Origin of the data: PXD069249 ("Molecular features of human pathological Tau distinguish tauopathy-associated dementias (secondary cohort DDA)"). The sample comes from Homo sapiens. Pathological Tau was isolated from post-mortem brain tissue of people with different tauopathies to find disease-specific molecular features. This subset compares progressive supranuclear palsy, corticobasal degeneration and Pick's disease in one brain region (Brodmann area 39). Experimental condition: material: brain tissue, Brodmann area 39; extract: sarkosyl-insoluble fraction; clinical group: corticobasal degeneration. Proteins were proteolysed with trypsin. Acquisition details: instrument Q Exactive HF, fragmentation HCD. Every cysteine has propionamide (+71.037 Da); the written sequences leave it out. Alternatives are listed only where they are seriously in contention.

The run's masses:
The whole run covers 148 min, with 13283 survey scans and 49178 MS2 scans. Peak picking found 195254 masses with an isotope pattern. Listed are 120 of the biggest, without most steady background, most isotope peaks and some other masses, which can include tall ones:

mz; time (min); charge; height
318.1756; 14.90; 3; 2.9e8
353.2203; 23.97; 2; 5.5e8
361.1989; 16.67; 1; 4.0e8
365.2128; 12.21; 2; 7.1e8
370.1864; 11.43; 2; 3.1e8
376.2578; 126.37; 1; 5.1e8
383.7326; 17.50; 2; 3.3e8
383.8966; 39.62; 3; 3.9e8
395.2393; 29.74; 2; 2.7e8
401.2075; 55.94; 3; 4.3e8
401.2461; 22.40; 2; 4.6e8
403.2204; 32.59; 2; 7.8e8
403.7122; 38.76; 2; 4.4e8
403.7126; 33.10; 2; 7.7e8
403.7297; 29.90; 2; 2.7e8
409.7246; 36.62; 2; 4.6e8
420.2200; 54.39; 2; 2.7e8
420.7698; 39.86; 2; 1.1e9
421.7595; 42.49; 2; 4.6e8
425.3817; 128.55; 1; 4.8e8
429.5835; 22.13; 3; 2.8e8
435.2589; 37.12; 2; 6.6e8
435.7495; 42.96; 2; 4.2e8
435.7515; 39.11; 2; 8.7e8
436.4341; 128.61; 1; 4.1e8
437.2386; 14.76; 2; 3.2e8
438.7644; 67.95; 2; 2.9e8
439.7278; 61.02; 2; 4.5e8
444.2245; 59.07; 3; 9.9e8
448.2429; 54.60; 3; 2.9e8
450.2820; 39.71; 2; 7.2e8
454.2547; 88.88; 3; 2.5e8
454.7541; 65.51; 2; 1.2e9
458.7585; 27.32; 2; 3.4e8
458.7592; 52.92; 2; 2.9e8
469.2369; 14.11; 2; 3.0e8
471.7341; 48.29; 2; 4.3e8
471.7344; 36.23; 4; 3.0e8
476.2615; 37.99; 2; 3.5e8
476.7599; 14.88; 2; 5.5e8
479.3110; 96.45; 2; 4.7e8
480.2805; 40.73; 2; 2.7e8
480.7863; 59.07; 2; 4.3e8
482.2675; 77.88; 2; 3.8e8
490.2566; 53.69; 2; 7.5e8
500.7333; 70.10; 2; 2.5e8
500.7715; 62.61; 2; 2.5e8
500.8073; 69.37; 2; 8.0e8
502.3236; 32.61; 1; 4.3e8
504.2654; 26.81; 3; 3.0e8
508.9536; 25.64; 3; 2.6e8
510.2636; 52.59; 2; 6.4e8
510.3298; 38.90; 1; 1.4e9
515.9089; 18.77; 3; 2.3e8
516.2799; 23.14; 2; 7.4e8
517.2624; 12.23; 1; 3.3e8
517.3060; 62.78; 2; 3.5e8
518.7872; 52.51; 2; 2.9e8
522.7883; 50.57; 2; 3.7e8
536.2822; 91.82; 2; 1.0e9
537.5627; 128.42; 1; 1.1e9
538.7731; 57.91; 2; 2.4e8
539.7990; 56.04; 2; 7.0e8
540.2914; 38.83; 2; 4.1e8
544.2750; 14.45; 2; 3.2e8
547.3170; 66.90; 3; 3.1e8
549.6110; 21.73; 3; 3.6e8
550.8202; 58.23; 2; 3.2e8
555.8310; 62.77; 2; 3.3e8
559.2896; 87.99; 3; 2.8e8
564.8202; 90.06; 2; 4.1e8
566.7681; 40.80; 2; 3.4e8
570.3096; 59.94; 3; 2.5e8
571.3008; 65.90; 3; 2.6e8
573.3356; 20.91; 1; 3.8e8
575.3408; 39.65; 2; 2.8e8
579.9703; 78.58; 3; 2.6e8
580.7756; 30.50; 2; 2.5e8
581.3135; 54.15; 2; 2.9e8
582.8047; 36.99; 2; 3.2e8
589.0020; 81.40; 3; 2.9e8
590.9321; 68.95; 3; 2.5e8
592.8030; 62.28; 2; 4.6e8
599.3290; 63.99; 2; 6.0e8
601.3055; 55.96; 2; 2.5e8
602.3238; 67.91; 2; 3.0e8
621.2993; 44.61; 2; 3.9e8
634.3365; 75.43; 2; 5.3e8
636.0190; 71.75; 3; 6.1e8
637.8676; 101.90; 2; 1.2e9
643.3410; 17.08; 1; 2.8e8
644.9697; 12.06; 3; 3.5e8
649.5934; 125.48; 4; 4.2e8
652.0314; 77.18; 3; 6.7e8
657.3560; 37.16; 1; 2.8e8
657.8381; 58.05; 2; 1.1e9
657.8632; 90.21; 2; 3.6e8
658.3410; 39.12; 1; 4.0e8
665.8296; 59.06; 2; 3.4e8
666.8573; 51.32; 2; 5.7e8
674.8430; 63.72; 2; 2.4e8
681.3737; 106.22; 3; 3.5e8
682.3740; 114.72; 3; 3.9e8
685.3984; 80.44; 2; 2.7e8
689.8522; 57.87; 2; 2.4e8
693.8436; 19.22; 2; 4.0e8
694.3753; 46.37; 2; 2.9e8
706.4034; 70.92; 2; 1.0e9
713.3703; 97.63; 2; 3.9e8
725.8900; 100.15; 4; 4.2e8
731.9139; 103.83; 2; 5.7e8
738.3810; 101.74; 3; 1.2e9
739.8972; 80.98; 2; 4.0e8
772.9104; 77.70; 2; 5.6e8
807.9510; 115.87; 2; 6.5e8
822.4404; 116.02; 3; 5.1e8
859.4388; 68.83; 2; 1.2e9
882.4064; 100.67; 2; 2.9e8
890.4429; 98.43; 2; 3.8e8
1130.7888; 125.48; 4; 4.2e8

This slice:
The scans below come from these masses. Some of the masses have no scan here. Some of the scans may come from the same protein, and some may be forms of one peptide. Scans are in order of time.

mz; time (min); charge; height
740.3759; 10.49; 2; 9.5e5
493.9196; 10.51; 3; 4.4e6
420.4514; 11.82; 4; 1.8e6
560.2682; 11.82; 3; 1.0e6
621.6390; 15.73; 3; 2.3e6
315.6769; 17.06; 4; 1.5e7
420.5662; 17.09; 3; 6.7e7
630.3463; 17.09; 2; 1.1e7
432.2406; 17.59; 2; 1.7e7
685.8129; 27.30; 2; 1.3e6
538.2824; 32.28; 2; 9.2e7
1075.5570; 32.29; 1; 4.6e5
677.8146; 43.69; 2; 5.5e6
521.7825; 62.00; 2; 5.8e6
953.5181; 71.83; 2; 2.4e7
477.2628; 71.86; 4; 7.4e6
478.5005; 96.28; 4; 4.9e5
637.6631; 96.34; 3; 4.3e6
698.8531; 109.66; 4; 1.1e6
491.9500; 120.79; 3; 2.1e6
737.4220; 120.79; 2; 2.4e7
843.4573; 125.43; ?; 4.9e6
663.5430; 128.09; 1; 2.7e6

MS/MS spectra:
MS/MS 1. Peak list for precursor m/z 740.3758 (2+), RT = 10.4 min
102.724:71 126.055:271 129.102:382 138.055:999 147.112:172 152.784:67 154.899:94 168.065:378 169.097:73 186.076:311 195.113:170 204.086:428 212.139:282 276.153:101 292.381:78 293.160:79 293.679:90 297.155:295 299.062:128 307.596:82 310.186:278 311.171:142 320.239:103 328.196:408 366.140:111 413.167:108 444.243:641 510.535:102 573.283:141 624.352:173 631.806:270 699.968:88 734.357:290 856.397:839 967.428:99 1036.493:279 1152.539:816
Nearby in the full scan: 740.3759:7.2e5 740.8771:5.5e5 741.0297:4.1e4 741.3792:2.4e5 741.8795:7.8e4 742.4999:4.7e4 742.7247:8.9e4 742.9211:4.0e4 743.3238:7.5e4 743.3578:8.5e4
Top hit: KAQPAQPADEPAEK (prob. 0.90)
Assigned peaks:
102.724 71 ?
126.055 271 ?
129.102 382 y1-H2O
138.055 999 ?
147.112 172 y1
152.784 67 ?
154.899 94 ?
168.065 378 ?
169.097 73 internal-PA
186.076 311 ?
195.113 170 ?
204.086 428 ?
212.139 282 ?
276.153 101 y2
292.381 78 ?
293.160 79 ?
293.679 90 ?
297.155 295 internal-AQP
299.062 128 ?
307.596 82 ?
310.186 278 b3-H2O
311.171 142 b3-NH3
320.239 103 ?
328.196 408 b3
366.140 111 ?
413.167 108 internal-PADE
444.243 641 y4
510.535 102 ?
573.283 141 y5
624.352 173 b6
631.806 270 y12-H2O++
699.968 88 ?
734.357 290 ?
856.397 839 y8
967.428 99 y9-NH3
1036.493 279 b10
1152.539 816 y11

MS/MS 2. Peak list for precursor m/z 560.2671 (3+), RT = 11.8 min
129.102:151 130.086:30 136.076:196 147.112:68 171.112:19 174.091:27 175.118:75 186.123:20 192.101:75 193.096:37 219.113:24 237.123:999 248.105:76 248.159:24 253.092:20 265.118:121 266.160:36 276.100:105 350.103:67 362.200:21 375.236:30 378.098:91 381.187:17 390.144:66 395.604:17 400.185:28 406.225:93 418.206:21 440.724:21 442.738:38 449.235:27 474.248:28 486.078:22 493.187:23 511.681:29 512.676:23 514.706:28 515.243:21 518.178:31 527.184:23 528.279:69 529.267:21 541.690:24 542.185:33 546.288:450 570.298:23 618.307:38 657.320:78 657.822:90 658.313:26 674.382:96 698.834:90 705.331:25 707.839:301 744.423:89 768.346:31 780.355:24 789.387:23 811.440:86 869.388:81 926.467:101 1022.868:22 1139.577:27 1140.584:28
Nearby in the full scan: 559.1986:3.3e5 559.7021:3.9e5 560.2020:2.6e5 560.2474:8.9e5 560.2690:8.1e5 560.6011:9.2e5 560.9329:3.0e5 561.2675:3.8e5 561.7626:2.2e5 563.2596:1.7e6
Top hit: TYTCNVDHKPSNTK (prob. 0.99)
Assigned peaks:
129.102 151 y1-H2O
130.086 30 y1-NH3
136.076 196 immonium Y
147.112 68 y1
171.112 19 ?
174.091 27 ?
175.118 75 ?
186.123 20 ?
192.101 75 ?
193.096 37 ?
219.113 24 ?
237.123 999 a2
248.105 76 internal-TC-CO
248.159 24 y2
253.092 20 internal-DH
265.118 121 b2
266.160 36 internal-HK
276.100 105 internal-TC
350.103 67 ?
362.200 21 y3
375.236 30 ?
378.098 91 ?
381.187 17 internal-DHK
390.144 66 internal-TCN
395.604 17 ?
400.185 28 internal-PSNT
406.225 93 y7++
418.206 21 ?
440.724 21 ?
442.738 38 ?
449.235 27 y4
474.248 28 ?
486.078 22 ?
493.187 23 ?
511.681 29 ?
512.676 23 ?
514.706 28 ?
515.243 21 ?
518.178 31 ?
527.184 23 ?
528.279 69 y5-H2O
529.267 21 ?
541.690 24 ?
542.185 33 ?
546.288 450 y5
570.298 23 y10++
618.307 38 ?
657.320 78 y11++
657.822 90 y11++ isotope
658.313 26 ?
674.382 96 y6
698.834 90 y12-H2O++
705.331 25 ?
707.839 301 y12++
744.423 89 ?
768.346 31 ?
780.355 24 ?
789.387 23 ?
811.440 86 y7
869.388 81 ?
926.467 101 y8
1022.868 22 ?
1139.577 27 y10
1140.584 28 y10 isotope

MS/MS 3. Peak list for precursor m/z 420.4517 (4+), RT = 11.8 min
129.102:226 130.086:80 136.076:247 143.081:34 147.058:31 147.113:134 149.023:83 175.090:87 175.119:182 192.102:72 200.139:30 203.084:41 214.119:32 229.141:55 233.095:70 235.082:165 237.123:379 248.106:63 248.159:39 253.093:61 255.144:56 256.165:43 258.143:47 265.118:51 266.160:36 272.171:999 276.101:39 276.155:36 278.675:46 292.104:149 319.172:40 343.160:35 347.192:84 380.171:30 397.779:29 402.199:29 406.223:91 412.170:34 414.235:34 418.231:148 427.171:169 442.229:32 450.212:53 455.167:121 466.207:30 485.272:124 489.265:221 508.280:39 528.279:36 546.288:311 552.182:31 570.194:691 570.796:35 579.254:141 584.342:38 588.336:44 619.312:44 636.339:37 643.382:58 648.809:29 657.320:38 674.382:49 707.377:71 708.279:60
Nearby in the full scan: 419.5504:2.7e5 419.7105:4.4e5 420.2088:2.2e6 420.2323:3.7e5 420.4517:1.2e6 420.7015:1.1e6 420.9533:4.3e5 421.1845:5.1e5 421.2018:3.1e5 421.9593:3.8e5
The same neutral mass as scan 2, at another charge and at about the same time. Shared peaks include scan 2's b2, y1, y2, y5, y6, y7++ and y11++.
Top hit: TYTCNVDHKPSNTK (prob. 0.99)
Assigned peaks:
129.102 226 y1-H2O
130.086 80 y1-NH3
136.076 247 immonium Y
143.081 34 ?
147.058 31 ?
147.113 134 y1
149.023 83 ?
175.090 87 ?
175.119 182 ?
192.102 72 ?
200.139 30 ?
203.084 41 ?
214.119 32 ?
229.141 55 ?
233.095 70 ?
235.082 165 ?
237.123 379 a2
248.106 63 ?
248.159 39 y2
253.093 61 ?
255.144 56 ?
256.165 43 ?
258.143 47 ?
265.118 51 b2
266.160 36 ?
272.171 999 ?
276.101 39 ?
276.155 36 ?
278.675 46 ?
292.104 149 ?
319.172 40 ?
343.160 35 ?
347.192 84 ?
380.171 30 ?
397.779 29 ?
402.199 29 ?
406.223 91 y7++
412.170 34 ?
414.235 34 ?
418.231 148 ?
427.171 169 ?
442.229 32 ?
450.212 53 ?
455.167 121 ?
466.207 30 internal-NVDH
485.272 124 ?
489.265 221 ?
508.280 39 ?
528.279 36 y5-H2O
546.288 311 y5
552.182 31 ?
570.194 691 ?
570.796 35 ?
579.254 141 ?
584.342 38 ?
588.336 44 ?
619.312 44 ?
636.339 37 ?
643.382 58 ?
648.809 29 y11-NH3++
657.320 38 y11++
674.382 49 y6
707.377 71 ?
708.279 60 ?

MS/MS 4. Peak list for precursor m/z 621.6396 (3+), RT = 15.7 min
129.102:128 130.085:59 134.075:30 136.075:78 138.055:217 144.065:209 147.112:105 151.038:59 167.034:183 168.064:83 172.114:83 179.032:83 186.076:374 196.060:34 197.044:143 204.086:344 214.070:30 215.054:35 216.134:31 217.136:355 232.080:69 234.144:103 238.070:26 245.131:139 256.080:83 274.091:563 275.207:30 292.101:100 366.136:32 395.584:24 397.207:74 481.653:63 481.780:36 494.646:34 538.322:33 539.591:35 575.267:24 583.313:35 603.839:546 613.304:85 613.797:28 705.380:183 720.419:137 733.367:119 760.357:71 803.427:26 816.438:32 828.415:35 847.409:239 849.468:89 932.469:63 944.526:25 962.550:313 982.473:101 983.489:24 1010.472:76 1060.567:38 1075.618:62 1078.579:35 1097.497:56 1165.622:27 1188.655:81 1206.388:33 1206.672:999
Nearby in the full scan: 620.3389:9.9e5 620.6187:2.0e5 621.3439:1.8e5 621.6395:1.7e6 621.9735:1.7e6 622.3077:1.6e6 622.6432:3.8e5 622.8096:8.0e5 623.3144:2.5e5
Top hit: MILESKTEKK, carrying O-linked sugar of composition HexNAc1Hex1NeuAc1 (+656.228 Da) at an undetermined site (prob. 0.90)
Assigned peaks:
129.102 128 y1-H2O
130.085 59 y1-NH3
134.075 30 ?
136.075 78 ?
138.055 217 HexNAc fragment oxonium
144.065 209 HexNAc fragment oxonium
147.112 105 y1
151.038 59 ?
167.034 183 ?
168.064 83 HexNAc-2H2O oxonium
172.114 83 ?
179.032 83 ?
186.076 374 HexNAc-H2O oxonium
196.060 34 ?
197.044 143 ?
204.086 344 HexNAc oxonium
214.070 30 ?
215.054 35 ?
216.134 31 internal-SK
217.136 355 a2
232.080 69 ?
234.144 103 ?
238.070 26 ?
245.131 139 b2
256.080 83 ?
274.091 563 NeuAc-H2O oxonium
275.207 30 y2
292.101 100 NeuAc oxonium
366.136 32 HexHexNAc oxonium
395.584 24 ?
397.207 74 ?
481.653 63 ?
481.780 36 y8++
494.646 34 ?
538.322 33 y9++
539.591 35 ?
575.267 24 ?
583.313 35 ?
603.839 546 Y0++
613.304 85 ?
613.797 28 ?
705.380 183 Y1++
720.419 137 y6
733.367 119 ?
760.357 71 ?
803.427 26 b7
816.438 32 ?
828.415 35 ?
847.409 239 ?
849.468 89 y7
932.469 63 b8
944.526 25 y8-H2O
962.550 313 y8
982.473 101 ?
983.489 24 ?
1010.472 76 ?
1060.567 38 b9
1075.618 62 y9
1078.579 35 ?
1097.497 56 ?
1165.622 27 ?
1188.655 81 ?
1206.388 33 ?
1206.672 999 Y0

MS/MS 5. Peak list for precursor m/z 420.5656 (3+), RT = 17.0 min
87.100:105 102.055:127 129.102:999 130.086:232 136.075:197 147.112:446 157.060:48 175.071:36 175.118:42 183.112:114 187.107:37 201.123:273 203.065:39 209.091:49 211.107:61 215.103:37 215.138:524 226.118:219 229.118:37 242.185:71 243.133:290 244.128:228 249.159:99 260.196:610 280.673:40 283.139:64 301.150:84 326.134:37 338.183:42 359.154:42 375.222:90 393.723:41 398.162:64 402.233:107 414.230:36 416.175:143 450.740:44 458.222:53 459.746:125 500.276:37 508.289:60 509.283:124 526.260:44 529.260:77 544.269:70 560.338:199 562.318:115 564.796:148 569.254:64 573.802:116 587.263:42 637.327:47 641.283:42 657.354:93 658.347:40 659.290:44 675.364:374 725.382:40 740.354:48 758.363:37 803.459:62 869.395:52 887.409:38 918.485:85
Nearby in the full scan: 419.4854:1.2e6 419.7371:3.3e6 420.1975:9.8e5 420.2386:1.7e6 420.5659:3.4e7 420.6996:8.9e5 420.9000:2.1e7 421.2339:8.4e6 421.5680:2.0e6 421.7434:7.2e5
Top hit: IEVDKN(+0.98)GKDLK (prob. 0.99)
Assigned peaks:
87.100 105 ?
102.055 127 immonium E
129.102 999 y1-H2O
130.086 232 y1-NH3
136.075 197 ?
147.112 446 y1
157.060 48 ?
175.071 36 ?
175.118 42 ?
183.112 114 ?
187.107 37 internal-VD-CO
201.123 273 internal-EV-CO
203.065 39 ?
209.091 49 ?
211.107 61 internal-EV-H2O
215.103 37 internal-VD
215.138 524 a2
226.118 219 ?
229.118 37 internal-EV
242.185 71 y2-H2O
243.133 290 b2
244.128 228 internal-DK
249.159 99 ?
260.196 610 y2
280.673 40 y5++
283.139 64 ?
301.150 84 internal-KN(+0.98)G
326.134 37 ?
338.183 42 y6++
359.154 42 internal-DKN(+0.98)
375.222 90 y3
393.723 41 y7-NH3++
398.162 64 ?
402.233 107 y7++
414.230 36 ?
416.175 143 internal-DKN(+0.98)G
450.740 44 y8-H2O++
458.222 53 internal-VDKN(+0.98)
459.746 125 y8++
500.276 37 y9-H2O++
508.289 60 ?
509.283 124 y9++
526.260 44 ?
529.260 77 ?
544.269 70 ?
560.338 199 y5
562.318 115 ?
564.796 148 y10-H2O++
569.254 64 ?
573.802 116 y10++
587.263 42 ?
637.327 47 ?
641.283 42 ?
657.354 93 y6-H2O
658.347 40 ?
659.290 44 ?
675.364 374 y6
725.382 40 ?
740.354 48 ?
758.363 37 ?
803.459 62 y7
869.395 52 ?
887.409 38 ?
918.485 85 y8

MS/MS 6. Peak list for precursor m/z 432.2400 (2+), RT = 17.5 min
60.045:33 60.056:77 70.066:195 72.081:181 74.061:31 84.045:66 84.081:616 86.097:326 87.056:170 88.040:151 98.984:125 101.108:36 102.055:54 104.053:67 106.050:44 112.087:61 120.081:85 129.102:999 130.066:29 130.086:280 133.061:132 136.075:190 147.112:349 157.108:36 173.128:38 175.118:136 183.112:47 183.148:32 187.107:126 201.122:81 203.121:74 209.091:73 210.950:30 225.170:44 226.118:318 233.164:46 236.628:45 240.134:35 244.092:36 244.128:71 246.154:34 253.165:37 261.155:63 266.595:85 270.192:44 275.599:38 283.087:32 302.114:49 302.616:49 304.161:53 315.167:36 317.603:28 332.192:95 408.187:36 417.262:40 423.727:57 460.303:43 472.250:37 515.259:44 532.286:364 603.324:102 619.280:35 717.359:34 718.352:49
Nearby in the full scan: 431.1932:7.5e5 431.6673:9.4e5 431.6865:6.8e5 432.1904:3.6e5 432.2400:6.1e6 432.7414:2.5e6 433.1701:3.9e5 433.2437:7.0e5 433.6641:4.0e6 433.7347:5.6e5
Top hit: RLFDANK (prob. 0.99)
Assigned peaks:
60.045 33 ?
60.056 77 ?
70.066 195 ?
72.081 181 ?
74.061 31 ?
84.045 66 ?
84.081 616 immonium K-NH3
86.097 326 immonium L/I
87.056 170 immonium N
88.040 151 immonium D
98.984 125 ?
101.108 36 immonium K
102.055 54 ?
104.053 67 ?
106.050 44 ?
112.087 61 immonium R-NH3
120.081 85 immonium F
129.102 999 y1-H2O
130.066 29 ?
130.086 280 y1-NH3
133.061 132 ?
136.075 190 ?
147.112 349 y1
157.108 36 ?
173.128 38 ?
175.118 136 ?
183.112 47 ?
183.148 32 ?
187.107 126 ?
201.122 81 ?
203.121 74 ?
209.091 73 ?
210.950 30 ?
225.170 44 ?
226.118 318 ?
233.164 46 ?
236.628 45 ?
240.134 35 ?
244.092 36 ?
244.128 71 y2-NH3
246.154 34 ?
253.165 37 b2-NH3
261.155 63 y2
266.595 85 ?
270.192 44 b2
275.599 38 ?
283.087 32 ?
302.114 49 ?
302.616 49 ?
304.161 53 ?
315.167 36 y3-NH3
317.603 28 ?
332.192 95 y3
408.187 36 ?
417.262 40 b3
423.727 57 precursor-NH3++
460.303 43 ?
472.250 37 ?
515.259 44 b4-NH3
532.286 364 b4
603.324 102 b5
619.280 35 ?
717.359 34 ?
718.352 49 ?

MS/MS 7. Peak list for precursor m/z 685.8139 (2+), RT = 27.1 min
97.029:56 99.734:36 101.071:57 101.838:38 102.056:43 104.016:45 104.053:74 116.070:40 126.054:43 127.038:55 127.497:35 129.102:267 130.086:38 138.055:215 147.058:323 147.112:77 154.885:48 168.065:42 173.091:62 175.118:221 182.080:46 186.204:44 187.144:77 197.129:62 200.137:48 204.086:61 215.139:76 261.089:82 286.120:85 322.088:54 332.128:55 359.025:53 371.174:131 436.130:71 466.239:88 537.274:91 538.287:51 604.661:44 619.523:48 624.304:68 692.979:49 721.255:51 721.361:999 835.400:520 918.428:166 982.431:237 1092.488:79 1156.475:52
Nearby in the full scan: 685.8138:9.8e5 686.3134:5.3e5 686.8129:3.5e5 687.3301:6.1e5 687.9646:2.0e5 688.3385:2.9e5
Top hit: ITCM(+15.99)NPSAYQR (prob. 0.99)
Assigned peaks:
97.029 56 ?
99.734 36 ?
101.071 57 immonium Q
101.838 38 ?
102.056 43 ?
104.016 45 ?
104.053 74 immonium M
116.070 40 ?
126.054 43 ?
127.038 55 ?
127.497 35 ?
129.102 267 ?
130.086 38 ?
138.055 215 ?
147.058 323 ?
147.112 77 ?
154.885 48 ?
168.065 42 ?
173.091 62 ?
175.118 221 y1
182.080 46 ?
186.204 44 ?
187.144 77 a2
197.129 62 b2-H2O
200.137 48 ?
204.086 61 ?
215.139 76 b2
261.089 82 ?
286.120 85 ?
322.088 54 internal-CM(+15.99)
332.128 55 ?
359.025 53 ?
371.174 131 b3-H2O
436.130 71 internal-CM(+15.99)N
466.239 88 y3
537.274 91 y4
538.287 51 ?
604.661 44 ?
619.523 48 ?
624.304 68 y5
692.979 49 ?
721.255 51 ?
721.361 999 y6
835.400 520 y7
918.428 166 ?
982.431 237 y8
1092.488 79 y9-CH4SO
1156.475 52 y9

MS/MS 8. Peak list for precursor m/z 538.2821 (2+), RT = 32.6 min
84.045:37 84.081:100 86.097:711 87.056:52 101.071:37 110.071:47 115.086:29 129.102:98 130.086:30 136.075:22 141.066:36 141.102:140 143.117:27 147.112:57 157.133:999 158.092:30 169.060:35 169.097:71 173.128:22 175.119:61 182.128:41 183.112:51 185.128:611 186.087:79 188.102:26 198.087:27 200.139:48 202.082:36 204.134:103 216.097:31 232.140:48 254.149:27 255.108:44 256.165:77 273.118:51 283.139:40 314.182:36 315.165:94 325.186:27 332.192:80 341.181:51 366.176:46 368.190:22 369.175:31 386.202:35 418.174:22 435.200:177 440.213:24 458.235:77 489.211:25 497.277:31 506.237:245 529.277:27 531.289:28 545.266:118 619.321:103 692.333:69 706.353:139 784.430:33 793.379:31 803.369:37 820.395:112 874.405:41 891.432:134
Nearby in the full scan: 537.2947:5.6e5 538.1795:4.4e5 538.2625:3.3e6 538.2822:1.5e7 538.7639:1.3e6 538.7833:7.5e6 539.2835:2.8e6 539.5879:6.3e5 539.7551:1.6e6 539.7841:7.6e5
Top hit: QVGLM(+15.99)VQER (prob. 0.90)
Assigned peaks:
84.045 37 immonium E-H2O
84.081 100 ?
86.097 711 immonium L/I
87.056 52 ?
101.071 37 a1
110.071 47 ?
115.086 29 ?
129.102 98 ?
130.086 30 ?
136.075 22 ?
141.066 36 ?
141.102 140 ?
143.117 27 ?
147.112 57 ?
157.133 999 ?
158.092 30 y1-NH3
169.060 35 ?
169.097 71 ?
173.128 22 ?
175.119 61 y1
182.128 41 ?
183.112 51 ?
185.128 611 ?
186.087 79 ?
188.102 26 ?
198.087 27 ?
200.139 48 a2
202.082 36 ?
204.134 103 ?
216.097 31 ?
232.140 48 ?
254.149 27 ?
255.108 44 ?
256.165 77 ?
273.118 51 ?
283.139 40 ?
314.182 36 ?
315.165 94 ?
325.186 27 ?
332.192 80 ?
341.181 51 ?
366.176 46 ?
368.190 22 ?
369.175 31 ?
386.202 35 ?
418.174 22 ?
435.200 177 ?
440.213 24 ?
458.235 77 ?
489.211 25 ?
497.277 31 ?
506.237 245 ?
529.277 27 precursor-H2O++
531.289 28 y4
545.266 118 b5
619.321 103 ?
692.333 69 ?
706.353 139 ?
784.430 33 y7-CH4SO
793.379 31 ?
803.369 37 ?
820.395 112 ?
874.405 41 ?
891.432 134 ?

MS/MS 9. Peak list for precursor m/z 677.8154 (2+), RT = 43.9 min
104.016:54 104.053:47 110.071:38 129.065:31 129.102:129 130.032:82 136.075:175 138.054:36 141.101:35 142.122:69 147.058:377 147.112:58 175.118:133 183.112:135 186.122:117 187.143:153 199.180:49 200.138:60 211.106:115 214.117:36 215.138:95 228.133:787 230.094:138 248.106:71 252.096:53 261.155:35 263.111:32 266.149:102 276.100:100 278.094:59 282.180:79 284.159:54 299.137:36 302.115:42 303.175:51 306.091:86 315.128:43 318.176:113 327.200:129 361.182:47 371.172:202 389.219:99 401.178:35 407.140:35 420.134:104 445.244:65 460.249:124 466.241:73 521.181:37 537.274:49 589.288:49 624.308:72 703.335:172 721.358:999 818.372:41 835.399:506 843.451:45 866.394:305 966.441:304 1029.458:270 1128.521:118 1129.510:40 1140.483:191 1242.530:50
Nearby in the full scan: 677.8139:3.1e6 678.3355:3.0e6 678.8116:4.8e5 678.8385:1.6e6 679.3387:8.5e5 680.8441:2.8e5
Against scan 7, this peptide measures about 16.00 Da lighter. The peaks in common include that scan's b2, y1, y3, y4, y5, y6 and y7. Shifted by that mass: scan 7's y8 to 966.441, y9 to 1140.483.
Top hit: ITCMNPSAYQR (prob. 0.99)
Assigned peaks:
104.016 54 ?
104.053 47 immonium M
110.071 38 ?
129.065 31 ?
129.102 129 ?
130.032 82 ?
136.075 175 immonium Y
138.054 36 ?
141.101 35 ?
142.122 69 ?
147.058 377 ?
147.112 58 ?
175.118 133 y1
183.112 135 ?
186.122 117 ?
187.143 153 a2
199.180 49 ?
200.138 60 ?
211.106 115 ?
214.117 36 ?
215.138 95 b2
228.133 787 ?
230.094 138 ?
248.106 71 ?
252.096 53 ?
261.155 35 ?
263.111 32 ?
266.149 102 ?
276.100 100 ?
278.094 59 ?
282.180 79 ?
284.159 54 ?
299.137 36 ?
302.115 42 ?
303.175 51 y2
306.091 86 ?
315.128 43 ?
318.176 113 ?
327.200 129 ?
361.182 47 y6++
371.172 202 b3-H2O
389.219 99 ?
401.178 35 ?
407.140 35 internal-TCM
420.134 104 internal-CMN
445.244 65 ?
460.249 124 ?
466.241 73 y3
521.181 37 internal-TCMN
537.274 49 y4
589.288 49 ?
624.308 72 y5
703.335 172 ?
721.358 999 y6
818.372 41 y7-NH3
835.399 506 y7
843.451 45 ?
866.394 305 ?
966.441 304 y8
1029.458 270 ?
1128.521 118 ?
1129.510 40 ?
1140.483 191 y9
1242.530 50 ?
Probably co-isolated: INVYYNEAAGNK, charge 2, m/z 678.33; its peaks: y1 147.112, b2 228.133, y2 261.155, y3 318.176, b3 327.200, y5 460.249, y6 589.288, y7 703.335, y8 866.394, y9 1029.458, y10 1128.521

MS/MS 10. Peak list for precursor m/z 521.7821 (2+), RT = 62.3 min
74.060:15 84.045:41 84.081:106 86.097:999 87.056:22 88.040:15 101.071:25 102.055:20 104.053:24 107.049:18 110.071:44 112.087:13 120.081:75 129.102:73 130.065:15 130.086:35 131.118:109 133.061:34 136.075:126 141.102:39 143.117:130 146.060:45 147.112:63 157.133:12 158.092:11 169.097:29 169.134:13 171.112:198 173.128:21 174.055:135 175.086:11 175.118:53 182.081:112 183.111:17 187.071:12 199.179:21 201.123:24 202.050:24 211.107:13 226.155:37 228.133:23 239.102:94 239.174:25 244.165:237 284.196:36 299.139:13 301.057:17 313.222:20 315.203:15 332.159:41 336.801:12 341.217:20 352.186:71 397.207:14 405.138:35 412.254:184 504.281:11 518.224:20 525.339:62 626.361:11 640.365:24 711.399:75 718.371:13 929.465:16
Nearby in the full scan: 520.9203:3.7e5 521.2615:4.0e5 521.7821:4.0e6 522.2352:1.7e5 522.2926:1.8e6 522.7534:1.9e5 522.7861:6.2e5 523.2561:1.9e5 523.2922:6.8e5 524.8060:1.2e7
Top hit: IW(+31.99)ADIPAPK (prob. 0.90)
Assigned peaks:
74.060 15 ?
84.045 41 ?
84.081 106 immonium K-NH3
86.097 999 immonium L/I
87.056 22 ?
88.040 15 immonium D
101.071 25 ?
102.055 20 ?
104.053 24 ?
107.049 18 ?
110.071 44 ?
112.087 13 ?
120.081 75 ?
129.102 73 y1-H2O
130.065 15 ?
130.086 35 y1-NH3
131.118 109 ?
133.061 34 ?
136.075 126 ?
141.102 39 internal-PA-CO
143.117 130 ?
146.060 45 ?
147.112 63 y1
157.133 12 ?
158.092 11 ?
169.097 29 internal-PA
169.134 13 ?
171.112 198 ?
173.128 21 ?
174.055 135 ?
175.086 11 ?
175.118 53 ?
182.081 112 ?
183.111 17 ?
187.071 12 internal-AD
199.179 21 ?
201.123 24 ?
202.050 24 ?
211.107 13 ?
226.155 37 y2-H2O
228.133 23 ?
239.102 94 ?
239.174 25 ?
244.165 237 y2
284.196 36 ?
299.139 13 ?
301.057 17 ?
313.222 20 ?
315.203 15 y3
332.159 41 b2
336.801 12 ?
341.217 20 ?
352.186 71 ?
397.207 14 internal-ADIP
405.138 35 internal-W(+31.99)AD
412.254 184 y4
504.281 11 ?
518.224 20 b4
525.339 62 y5
626.361 11 ?
640.365 24 y6
711.399 75 y7
718.371 13 ?
929.465 16 y8

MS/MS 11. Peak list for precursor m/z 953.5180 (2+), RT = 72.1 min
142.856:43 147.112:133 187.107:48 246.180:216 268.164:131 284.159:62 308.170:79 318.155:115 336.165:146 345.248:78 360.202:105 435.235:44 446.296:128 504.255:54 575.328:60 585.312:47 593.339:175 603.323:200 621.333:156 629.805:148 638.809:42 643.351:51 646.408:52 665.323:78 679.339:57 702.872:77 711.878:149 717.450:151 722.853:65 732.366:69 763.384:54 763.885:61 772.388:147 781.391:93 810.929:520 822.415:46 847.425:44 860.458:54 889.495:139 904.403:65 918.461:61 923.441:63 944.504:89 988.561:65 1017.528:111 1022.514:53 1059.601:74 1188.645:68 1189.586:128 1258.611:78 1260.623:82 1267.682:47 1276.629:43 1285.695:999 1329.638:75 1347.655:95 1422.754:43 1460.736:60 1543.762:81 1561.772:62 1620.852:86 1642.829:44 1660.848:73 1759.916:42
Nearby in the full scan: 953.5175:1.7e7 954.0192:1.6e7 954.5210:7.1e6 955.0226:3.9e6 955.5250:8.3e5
Top hit: VSVPTHPEAVGDASLTVVK (prob. 0.99)
Assigned peaks:
142.856 43 ?
147.112 133 y1
187.107 48 b2
246.180 216 y2
268.164 131 b3-H2O
284.159 62 internal-SVP
308.170 79 ?
318.155 115 internal-PTH-H2O
336.165 146 internal-PTH
345.248 78 y3
360.202 105 ?
435.235 44 internal-VPTH
446.296 128 y4
504.255 54 ?
575.328 60 ?
585.312 47 ?
593.339 175 a6
603.323 200 b6-H2O
621.333 156 b6
629.805 148 ?
638.809 42 ?
643.351 51 y13++
646.408 52 y6
665.323 78 b14-H2O++
679.339 57 ?
702.872 77 y14-H2O++
711.878 149 y14++
717.450 151 y7
722.853 65 ?
732.366 69 ?
763.384 54 ?
763.885 61 ?
772.388 147 b16-H2O++
781.391 93 b16++
810.929 520 y16++
822.415 46 ?
847.425 44 b8
860.458 54 y17++
889.495 139 y9
904.403 65 ?
918.461 61 b9
923.441 63 ?
944.504 89 precursor-H2O++
988.561 65 y10
1017.528 111 b10
1022.514 53 ?
1059.601 74 y11
1188.645 68 y12
1189.586 128 b12
1258.611 78 ?
1260.623 82 b13
1267.682 47 y13-H2O
1276.629 43 ?
1285.695 999 y13
1329.638 75 b14-H2O
1347.655 95 b14
1422.754 43 y14
1460.736 60 b15
1543.762 81 b16-H2O
1561.772 62 b16
1620.852 86 y16
1642.829 44 b17-H2O
1660.848 73 b17
1759.916 42 b18

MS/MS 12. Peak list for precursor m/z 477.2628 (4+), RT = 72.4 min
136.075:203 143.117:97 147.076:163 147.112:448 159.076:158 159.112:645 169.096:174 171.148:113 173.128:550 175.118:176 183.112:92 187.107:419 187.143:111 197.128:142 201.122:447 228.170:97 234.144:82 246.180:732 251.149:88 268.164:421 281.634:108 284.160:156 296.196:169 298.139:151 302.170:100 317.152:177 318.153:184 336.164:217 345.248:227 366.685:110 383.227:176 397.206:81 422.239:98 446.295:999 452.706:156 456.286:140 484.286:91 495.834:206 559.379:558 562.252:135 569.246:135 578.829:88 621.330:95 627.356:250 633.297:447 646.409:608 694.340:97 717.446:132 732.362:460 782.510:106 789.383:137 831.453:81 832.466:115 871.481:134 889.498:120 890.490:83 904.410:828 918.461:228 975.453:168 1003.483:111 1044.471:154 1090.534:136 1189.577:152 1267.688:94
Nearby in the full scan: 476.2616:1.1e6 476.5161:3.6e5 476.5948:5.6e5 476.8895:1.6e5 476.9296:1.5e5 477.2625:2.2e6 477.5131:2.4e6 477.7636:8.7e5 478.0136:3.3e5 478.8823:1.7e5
Same neutral mass as scan 11, in a different charge state and at about the same time. Shared peaks include scan 11's b12, y1, y2, y3, y4, y6, y7 and y9.
Top hit: VSVPTHPEAVGDASLTVVK (prob. 0.99)
Assigned peaks:
136.075 203 ?
143.117 97 ?
147.076 163 ?
147.112 448 y1
159.076 158 internal-AS
159.112 645 a2
169.096 174 b2-H2O
171.148 113 ?
173.128 550 y3++
175.118 176 ?
183.112 92 internal-SL-H2O
187.107 419 b2
187.143 111 ?
197.128 142 internal-VP
201.122 447 internal-SL
228.170 97 y2-H2O
234.144 82 ?
246.180 732 y2
251.149 88 ?
268.164 421 b3-H2O
281.634 108 ?
284.160 156 internal-SVP
296.196 169 ?
298.139 151 internal-PEA
302.170 100 internal-SLT
317.152 177 ?
318.153 184 internal-PTH-H2O
336.164 217 internal-PTH
345.248 227 y3
366.685 110 ?
383.227 176 b4
397.206 81 internal-PEAV
422.239 98 ?
446.295 999 y4
452.706 156 ?
456.286 140 ?
484.286 91 ?
495.834 206 ?
559.379 558 y5
562.252 135 ?
569.246 135 ?
578.829 88 ?
621.330 95 b6
627.356 250 ?
633.297 447 internal-PTHPEA
646.409 608 y6
694.340 97 ?
717.446 132 y7
732.362 460 ?
782.510 106 ?
789.383 137 ?
831.453 81 ?
832.466 115 y8
871.481 134 y9-H2O
889.498 120 y9
890.490 83 ?
904.410 828 ?
918.461 228 b9
975.453 168 ?
1003.483 111 ?
1044.471 154 ?
1090.534 136 ?
1189.577 152 b12
1267.688 94 y13-H2O

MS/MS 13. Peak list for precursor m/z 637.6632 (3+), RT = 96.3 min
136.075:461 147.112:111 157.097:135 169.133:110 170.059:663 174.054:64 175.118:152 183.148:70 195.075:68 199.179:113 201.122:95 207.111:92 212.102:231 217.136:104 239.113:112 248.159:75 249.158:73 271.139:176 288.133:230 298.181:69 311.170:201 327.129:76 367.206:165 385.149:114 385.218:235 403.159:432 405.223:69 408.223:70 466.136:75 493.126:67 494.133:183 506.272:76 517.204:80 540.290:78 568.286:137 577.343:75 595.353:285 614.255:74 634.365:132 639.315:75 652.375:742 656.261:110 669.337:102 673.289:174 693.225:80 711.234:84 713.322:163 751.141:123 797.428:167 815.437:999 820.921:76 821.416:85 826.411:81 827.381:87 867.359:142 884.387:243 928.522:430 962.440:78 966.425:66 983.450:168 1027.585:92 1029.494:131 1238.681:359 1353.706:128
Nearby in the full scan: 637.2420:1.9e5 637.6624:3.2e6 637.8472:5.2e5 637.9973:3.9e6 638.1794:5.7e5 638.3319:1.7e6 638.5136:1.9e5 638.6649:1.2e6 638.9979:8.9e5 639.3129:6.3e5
Top hit: VGNPW(+3.99)DPNVLYGPLHTK (prob. 0.90)
Assigned peaks:
136.075 461 immonium Y
147.112 111 y1
157.097 135 b2
169.133 110 ?
170.059 663 ?
174.054 64 ?
175.118 152 ?
183.148 70 ?
195.075 68 ?
199.179 113 ?
201.122 95 ?
207.111 92 ?
212.102 231 internal-NP
217.136 104 ?
239.113 112 internal-HT
248.159 75 y2
249.158 73 ?
271.139 176 b3
288.133 230 internal-PW(+3.99)
298.181 69 y5++
311.170 201 internal-PNV
327.129 76 internal-DPN
367.206 165 y3-H2O
385.149 114 ?
385.218 235 y3
403.159 432 internal-PW(+3.99)D
405.223 69 internal-GPLH
408.223 70 y7++
466.136 75 ?
493.126 67 ?
494.133 183 ?
506.272 76 ?
517.204 80 internal-NPW(+3.99)D
540.290 78 ?
568.286 137 ?
577.343 75 y5-H2O
595.353 285 y5
614.255 74 internal-PW(+3.99)DPN
634.365 132 y6-H2O
639.315 75 ?
652.375 742 y6
656.261 110 b6-NH3
669.337 102 ?
673.289 174 b6
693.225 80 ?
711.234 84 ?
713.322 163 internal-PW(+3.99)DPNV
751.141 123 ?
797.428 167 y7-H2O
815.437 999 y7
820.921 76 y14++
821.416 85 y14++ isotope
826.411 81 ?
827.381 87 ?
867.359 142 b8-NH3
884.387 243 b8
928.522 430 y8
962.440 78 ?
966.425 66 b9-NH3
983.450 168 b9
1027.585 92 y9
1029.494 131 ?
1238.681 359 y11
1353.706 128 y12

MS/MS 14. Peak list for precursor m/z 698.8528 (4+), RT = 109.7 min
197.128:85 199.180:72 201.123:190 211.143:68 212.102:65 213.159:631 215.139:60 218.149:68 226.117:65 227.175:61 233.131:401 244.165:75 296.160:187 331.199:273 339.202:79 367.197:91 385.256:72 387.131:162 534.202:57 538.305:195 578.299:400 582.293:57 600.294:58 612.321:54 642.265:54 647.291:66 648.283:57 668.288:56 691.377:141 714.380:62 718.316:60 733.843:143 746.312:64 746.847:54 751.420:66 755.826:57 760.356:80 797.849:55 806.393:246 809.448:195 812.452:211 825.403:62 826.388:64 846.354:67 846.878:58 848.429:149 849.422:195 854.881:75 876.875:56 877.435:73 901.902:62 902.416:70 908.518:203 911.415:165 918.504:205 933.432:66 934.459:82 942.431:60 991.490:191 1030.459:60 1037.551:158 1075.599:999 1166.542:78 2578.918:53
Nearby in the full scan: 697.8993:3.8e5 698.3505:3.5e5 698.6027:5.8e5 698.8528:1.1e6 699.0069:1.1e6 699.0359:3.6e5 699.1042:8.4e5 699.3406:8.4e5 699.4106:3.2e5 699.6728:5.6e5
Top hit: VLEDNKLPGAICSLTCGGADIGTAMAK isolated at M+2 (prob. 0.90)
Assigned peaks:
197.128 85 ?
199.180 72 ?
201.123 190 y2-NH3
211.143 68 ?
212.102 65 ?
213.159 631 b2
215.139 60 ?
218.149 68 y2
226.117 65 internal-PGA
227.175 61 ?
233.131 401 ?
244.165 75 ?
296.160 187 ?
331.199 273 ?
339.202 79 internal-LPGA
367.197 91 ?
385.256 72 ?
387.131 162 ?
534.202 57 ?
538.305 195 ?
578.299 400 y6
582.293 57 ?
600.294 58 ?
612.321 54 ?
642.265 54 ?
647.291 66 ?
648.283 57 ?
668.288 56 ?
691.377 141 y7
714.380 62 ?
718.316 60 ?
733.843 143 y15++
746.312 64 ?
746.847 54 ?
751.420 66 ?
755.826 57 ?
760.356 80 ?
797.849 55 ?
806.393 246 y8
809.448 195 ?
812.452 211 b7
825.403 62 ?
826.388 64 ?
846.354 67 ?
846.878 58 ?
848.429 149 ?
849.422 195 ?
854.881 75 ?
876.875 56 ?
877.435 73 y9
901.902 62 ?
902.416 70 ?
908.518 203 ?
911.415 165 ?
918.504 205 ?
933.432 66 ?
934.459 82 y10
942.431 60 ?
991.490 191 y11
1030.459 60 ?
1037.551 158 b10
1075.599 999 ?
1166.542 78 ?
2578.918 53 ?

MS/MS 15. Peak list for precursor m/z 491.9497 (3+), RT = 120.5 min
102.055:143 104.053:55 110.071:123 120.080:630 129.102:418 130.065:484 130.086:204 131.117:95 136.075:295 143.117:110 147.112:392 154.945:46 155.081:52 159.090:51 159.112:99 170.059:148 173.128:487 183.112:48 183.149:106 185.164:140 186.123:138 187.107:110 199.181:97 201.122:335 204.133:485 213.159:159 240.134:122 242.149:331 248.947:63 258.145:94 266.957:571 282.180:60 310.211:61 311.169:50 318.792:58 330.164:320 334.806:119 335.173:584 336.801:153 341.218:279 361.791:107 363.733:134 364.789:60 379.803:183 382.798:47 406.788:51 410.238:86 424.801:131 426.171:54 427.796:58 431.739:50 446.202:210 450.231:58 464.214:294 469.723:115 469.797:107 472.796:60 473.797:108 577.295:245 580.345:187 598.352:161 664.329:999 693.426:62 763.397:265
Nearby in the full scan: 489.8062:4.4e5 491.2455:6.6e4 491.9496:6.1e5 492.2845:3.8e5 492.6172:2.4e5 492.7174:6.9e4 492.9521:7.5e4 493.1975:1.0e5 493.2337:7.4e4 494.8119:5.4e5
Top hit: IQVLGSLVSLEMGK (prob. 0.99)
Assigned peaks:
102.055 143 immonium E
104.053 55 immonium M
110.071 123 ?
120.080 630 ?
129.102 418 y1-H2O
130.065 484 ?
130.086 204 y1-NH3
131.117 95 ?
136.075 295 ?
143.117 110 ?
147.112 392 y1
154.945 46 ?
155.081 52 ?
159.090 51 ?
159.112 99 ?
170.059 148 ?
173.128 487 internal-SL-CO
183.112 48 internal-SL-H2O
183.149 106 ?
185.164 140 internal-VL-CO
186.123 138 y2-H2O
187.107 110 y2-NH3
199.181 97 ?
201.122 335 internal-SL
204.133 485 y2
213.159 159 internal-VL
240.134 122 internal-LGS-H2O
242.149 331 b2
248.947 63 ?
258.145 94 internal-LGS
266.957 571 ?
282.180 60 ?
310.211 61 ?
311.169 50 ?
318.792 58 ?
330.164 320 internal-SLE
334.806 119 ?
335.173 584 y3
336.801 153 ?
341.218 279 b3
361.791 107 ?
363.733 134 ?
364.789 60 ?
379.803 183 ?
382.798 47 ?
406.788 51 ?
410.238 86 ?
424.801 131 ?
426.171 54 ?
427.796 58 ?
431.739 50 ?
446.202 210 y4-H2O
450.231 58 ?
464.214 294 y4
469.723 115 ?
469.797 107 ?
472.796 60 ?
473.797 108 ?
577.295 245 y5
580.345 187 b6-H2O
598.352 161 b6
664.329 999 y6
693.426 62 b7-H2O
763.397 265 y7

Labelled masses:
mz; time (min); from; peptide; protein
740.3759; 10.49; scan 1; KAQPAQPADEPAEK; PSMA1
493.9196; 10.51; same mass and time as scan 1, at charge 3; KAQPAQPADEPAEK; PSMA1
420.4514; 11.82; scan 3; TYTCNVDHKPSNTK; IGHG2 (or a close relative)
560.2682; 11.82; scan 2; TYTCNVDHKPSNTK; IGHG2 (or a close relative)
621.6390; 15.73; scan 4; MILESKTEKK, carrying O-linked sugar of composition HexNAc1Hex1NeuAc1 (+656.228 Da) at an undetermined site; VCAN
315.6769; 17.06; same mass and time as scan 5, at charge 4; IEVDKN(+0.98)GKDLK; VCAN
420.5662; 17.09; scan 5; IEVDKN(+0.98)GKDLK; VCAN
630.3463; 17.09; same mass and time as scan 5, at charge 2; IEVDKN(+0.98)GKDLK; VCAN
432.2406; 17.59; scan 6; RLFDANK; SPTBN1 (or a close relative)
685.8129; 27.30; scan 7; ITCM(+15.99)NPSAYQR; VCAN
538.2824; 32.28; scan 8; QVGLM(+15.99)VQER; ALDH7A1
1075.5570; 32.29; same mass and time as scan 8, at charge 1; QVGLM(+15.99)VQER; ALDH7A1
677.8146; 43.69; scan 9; ITCMNPSAYQR; VCAN
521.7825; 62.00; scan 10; IW(+31.99)ADIPAPK; ALDH7A1
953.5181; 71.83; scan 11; VSVPTHPEAVGDASLTVVK; VCAN
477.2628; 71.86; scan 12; VSVPTHPEAVGDASLTVVK; VCAN
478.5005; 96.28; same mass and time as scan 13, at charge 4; VGNPW(+3.99)DPNVLYGPLHTK; ALDH7A1
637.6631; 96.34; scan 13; VGNPW(+3.99)DPNVLYGPLHTK; ALDH7A1
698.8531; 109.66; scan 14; VLEDNKLPGAICSLTCGGADIGTAMAK isolated at M+2; ALDH7A1
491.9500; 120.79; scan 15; IQVLGSLVSLEMGK; ALDH7A1
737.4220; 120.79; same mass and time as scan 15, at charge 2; IQVLGSLVSLEMGK; ALDH7A1
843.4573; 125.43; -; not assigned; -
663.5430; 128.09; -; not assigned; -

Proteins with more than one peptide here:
- Scans 4, 5, 7, 9, 11 and 12: 4 peptides of Versican core protein (VCAN, P13611). These scans cover residues 69-79, 101-119, 525-534 and 3350-3360 of its 3396 residues.
- Scans 8, 10, 13, 14 and 15: 5 peptides of Alpha-aminoadipic semialdehyde dehydrogenase (ALDH7A1, P49419). These scans cover residues 101-109, 125-138, 237-263, 281-289 and 359-375 of its 539 residues.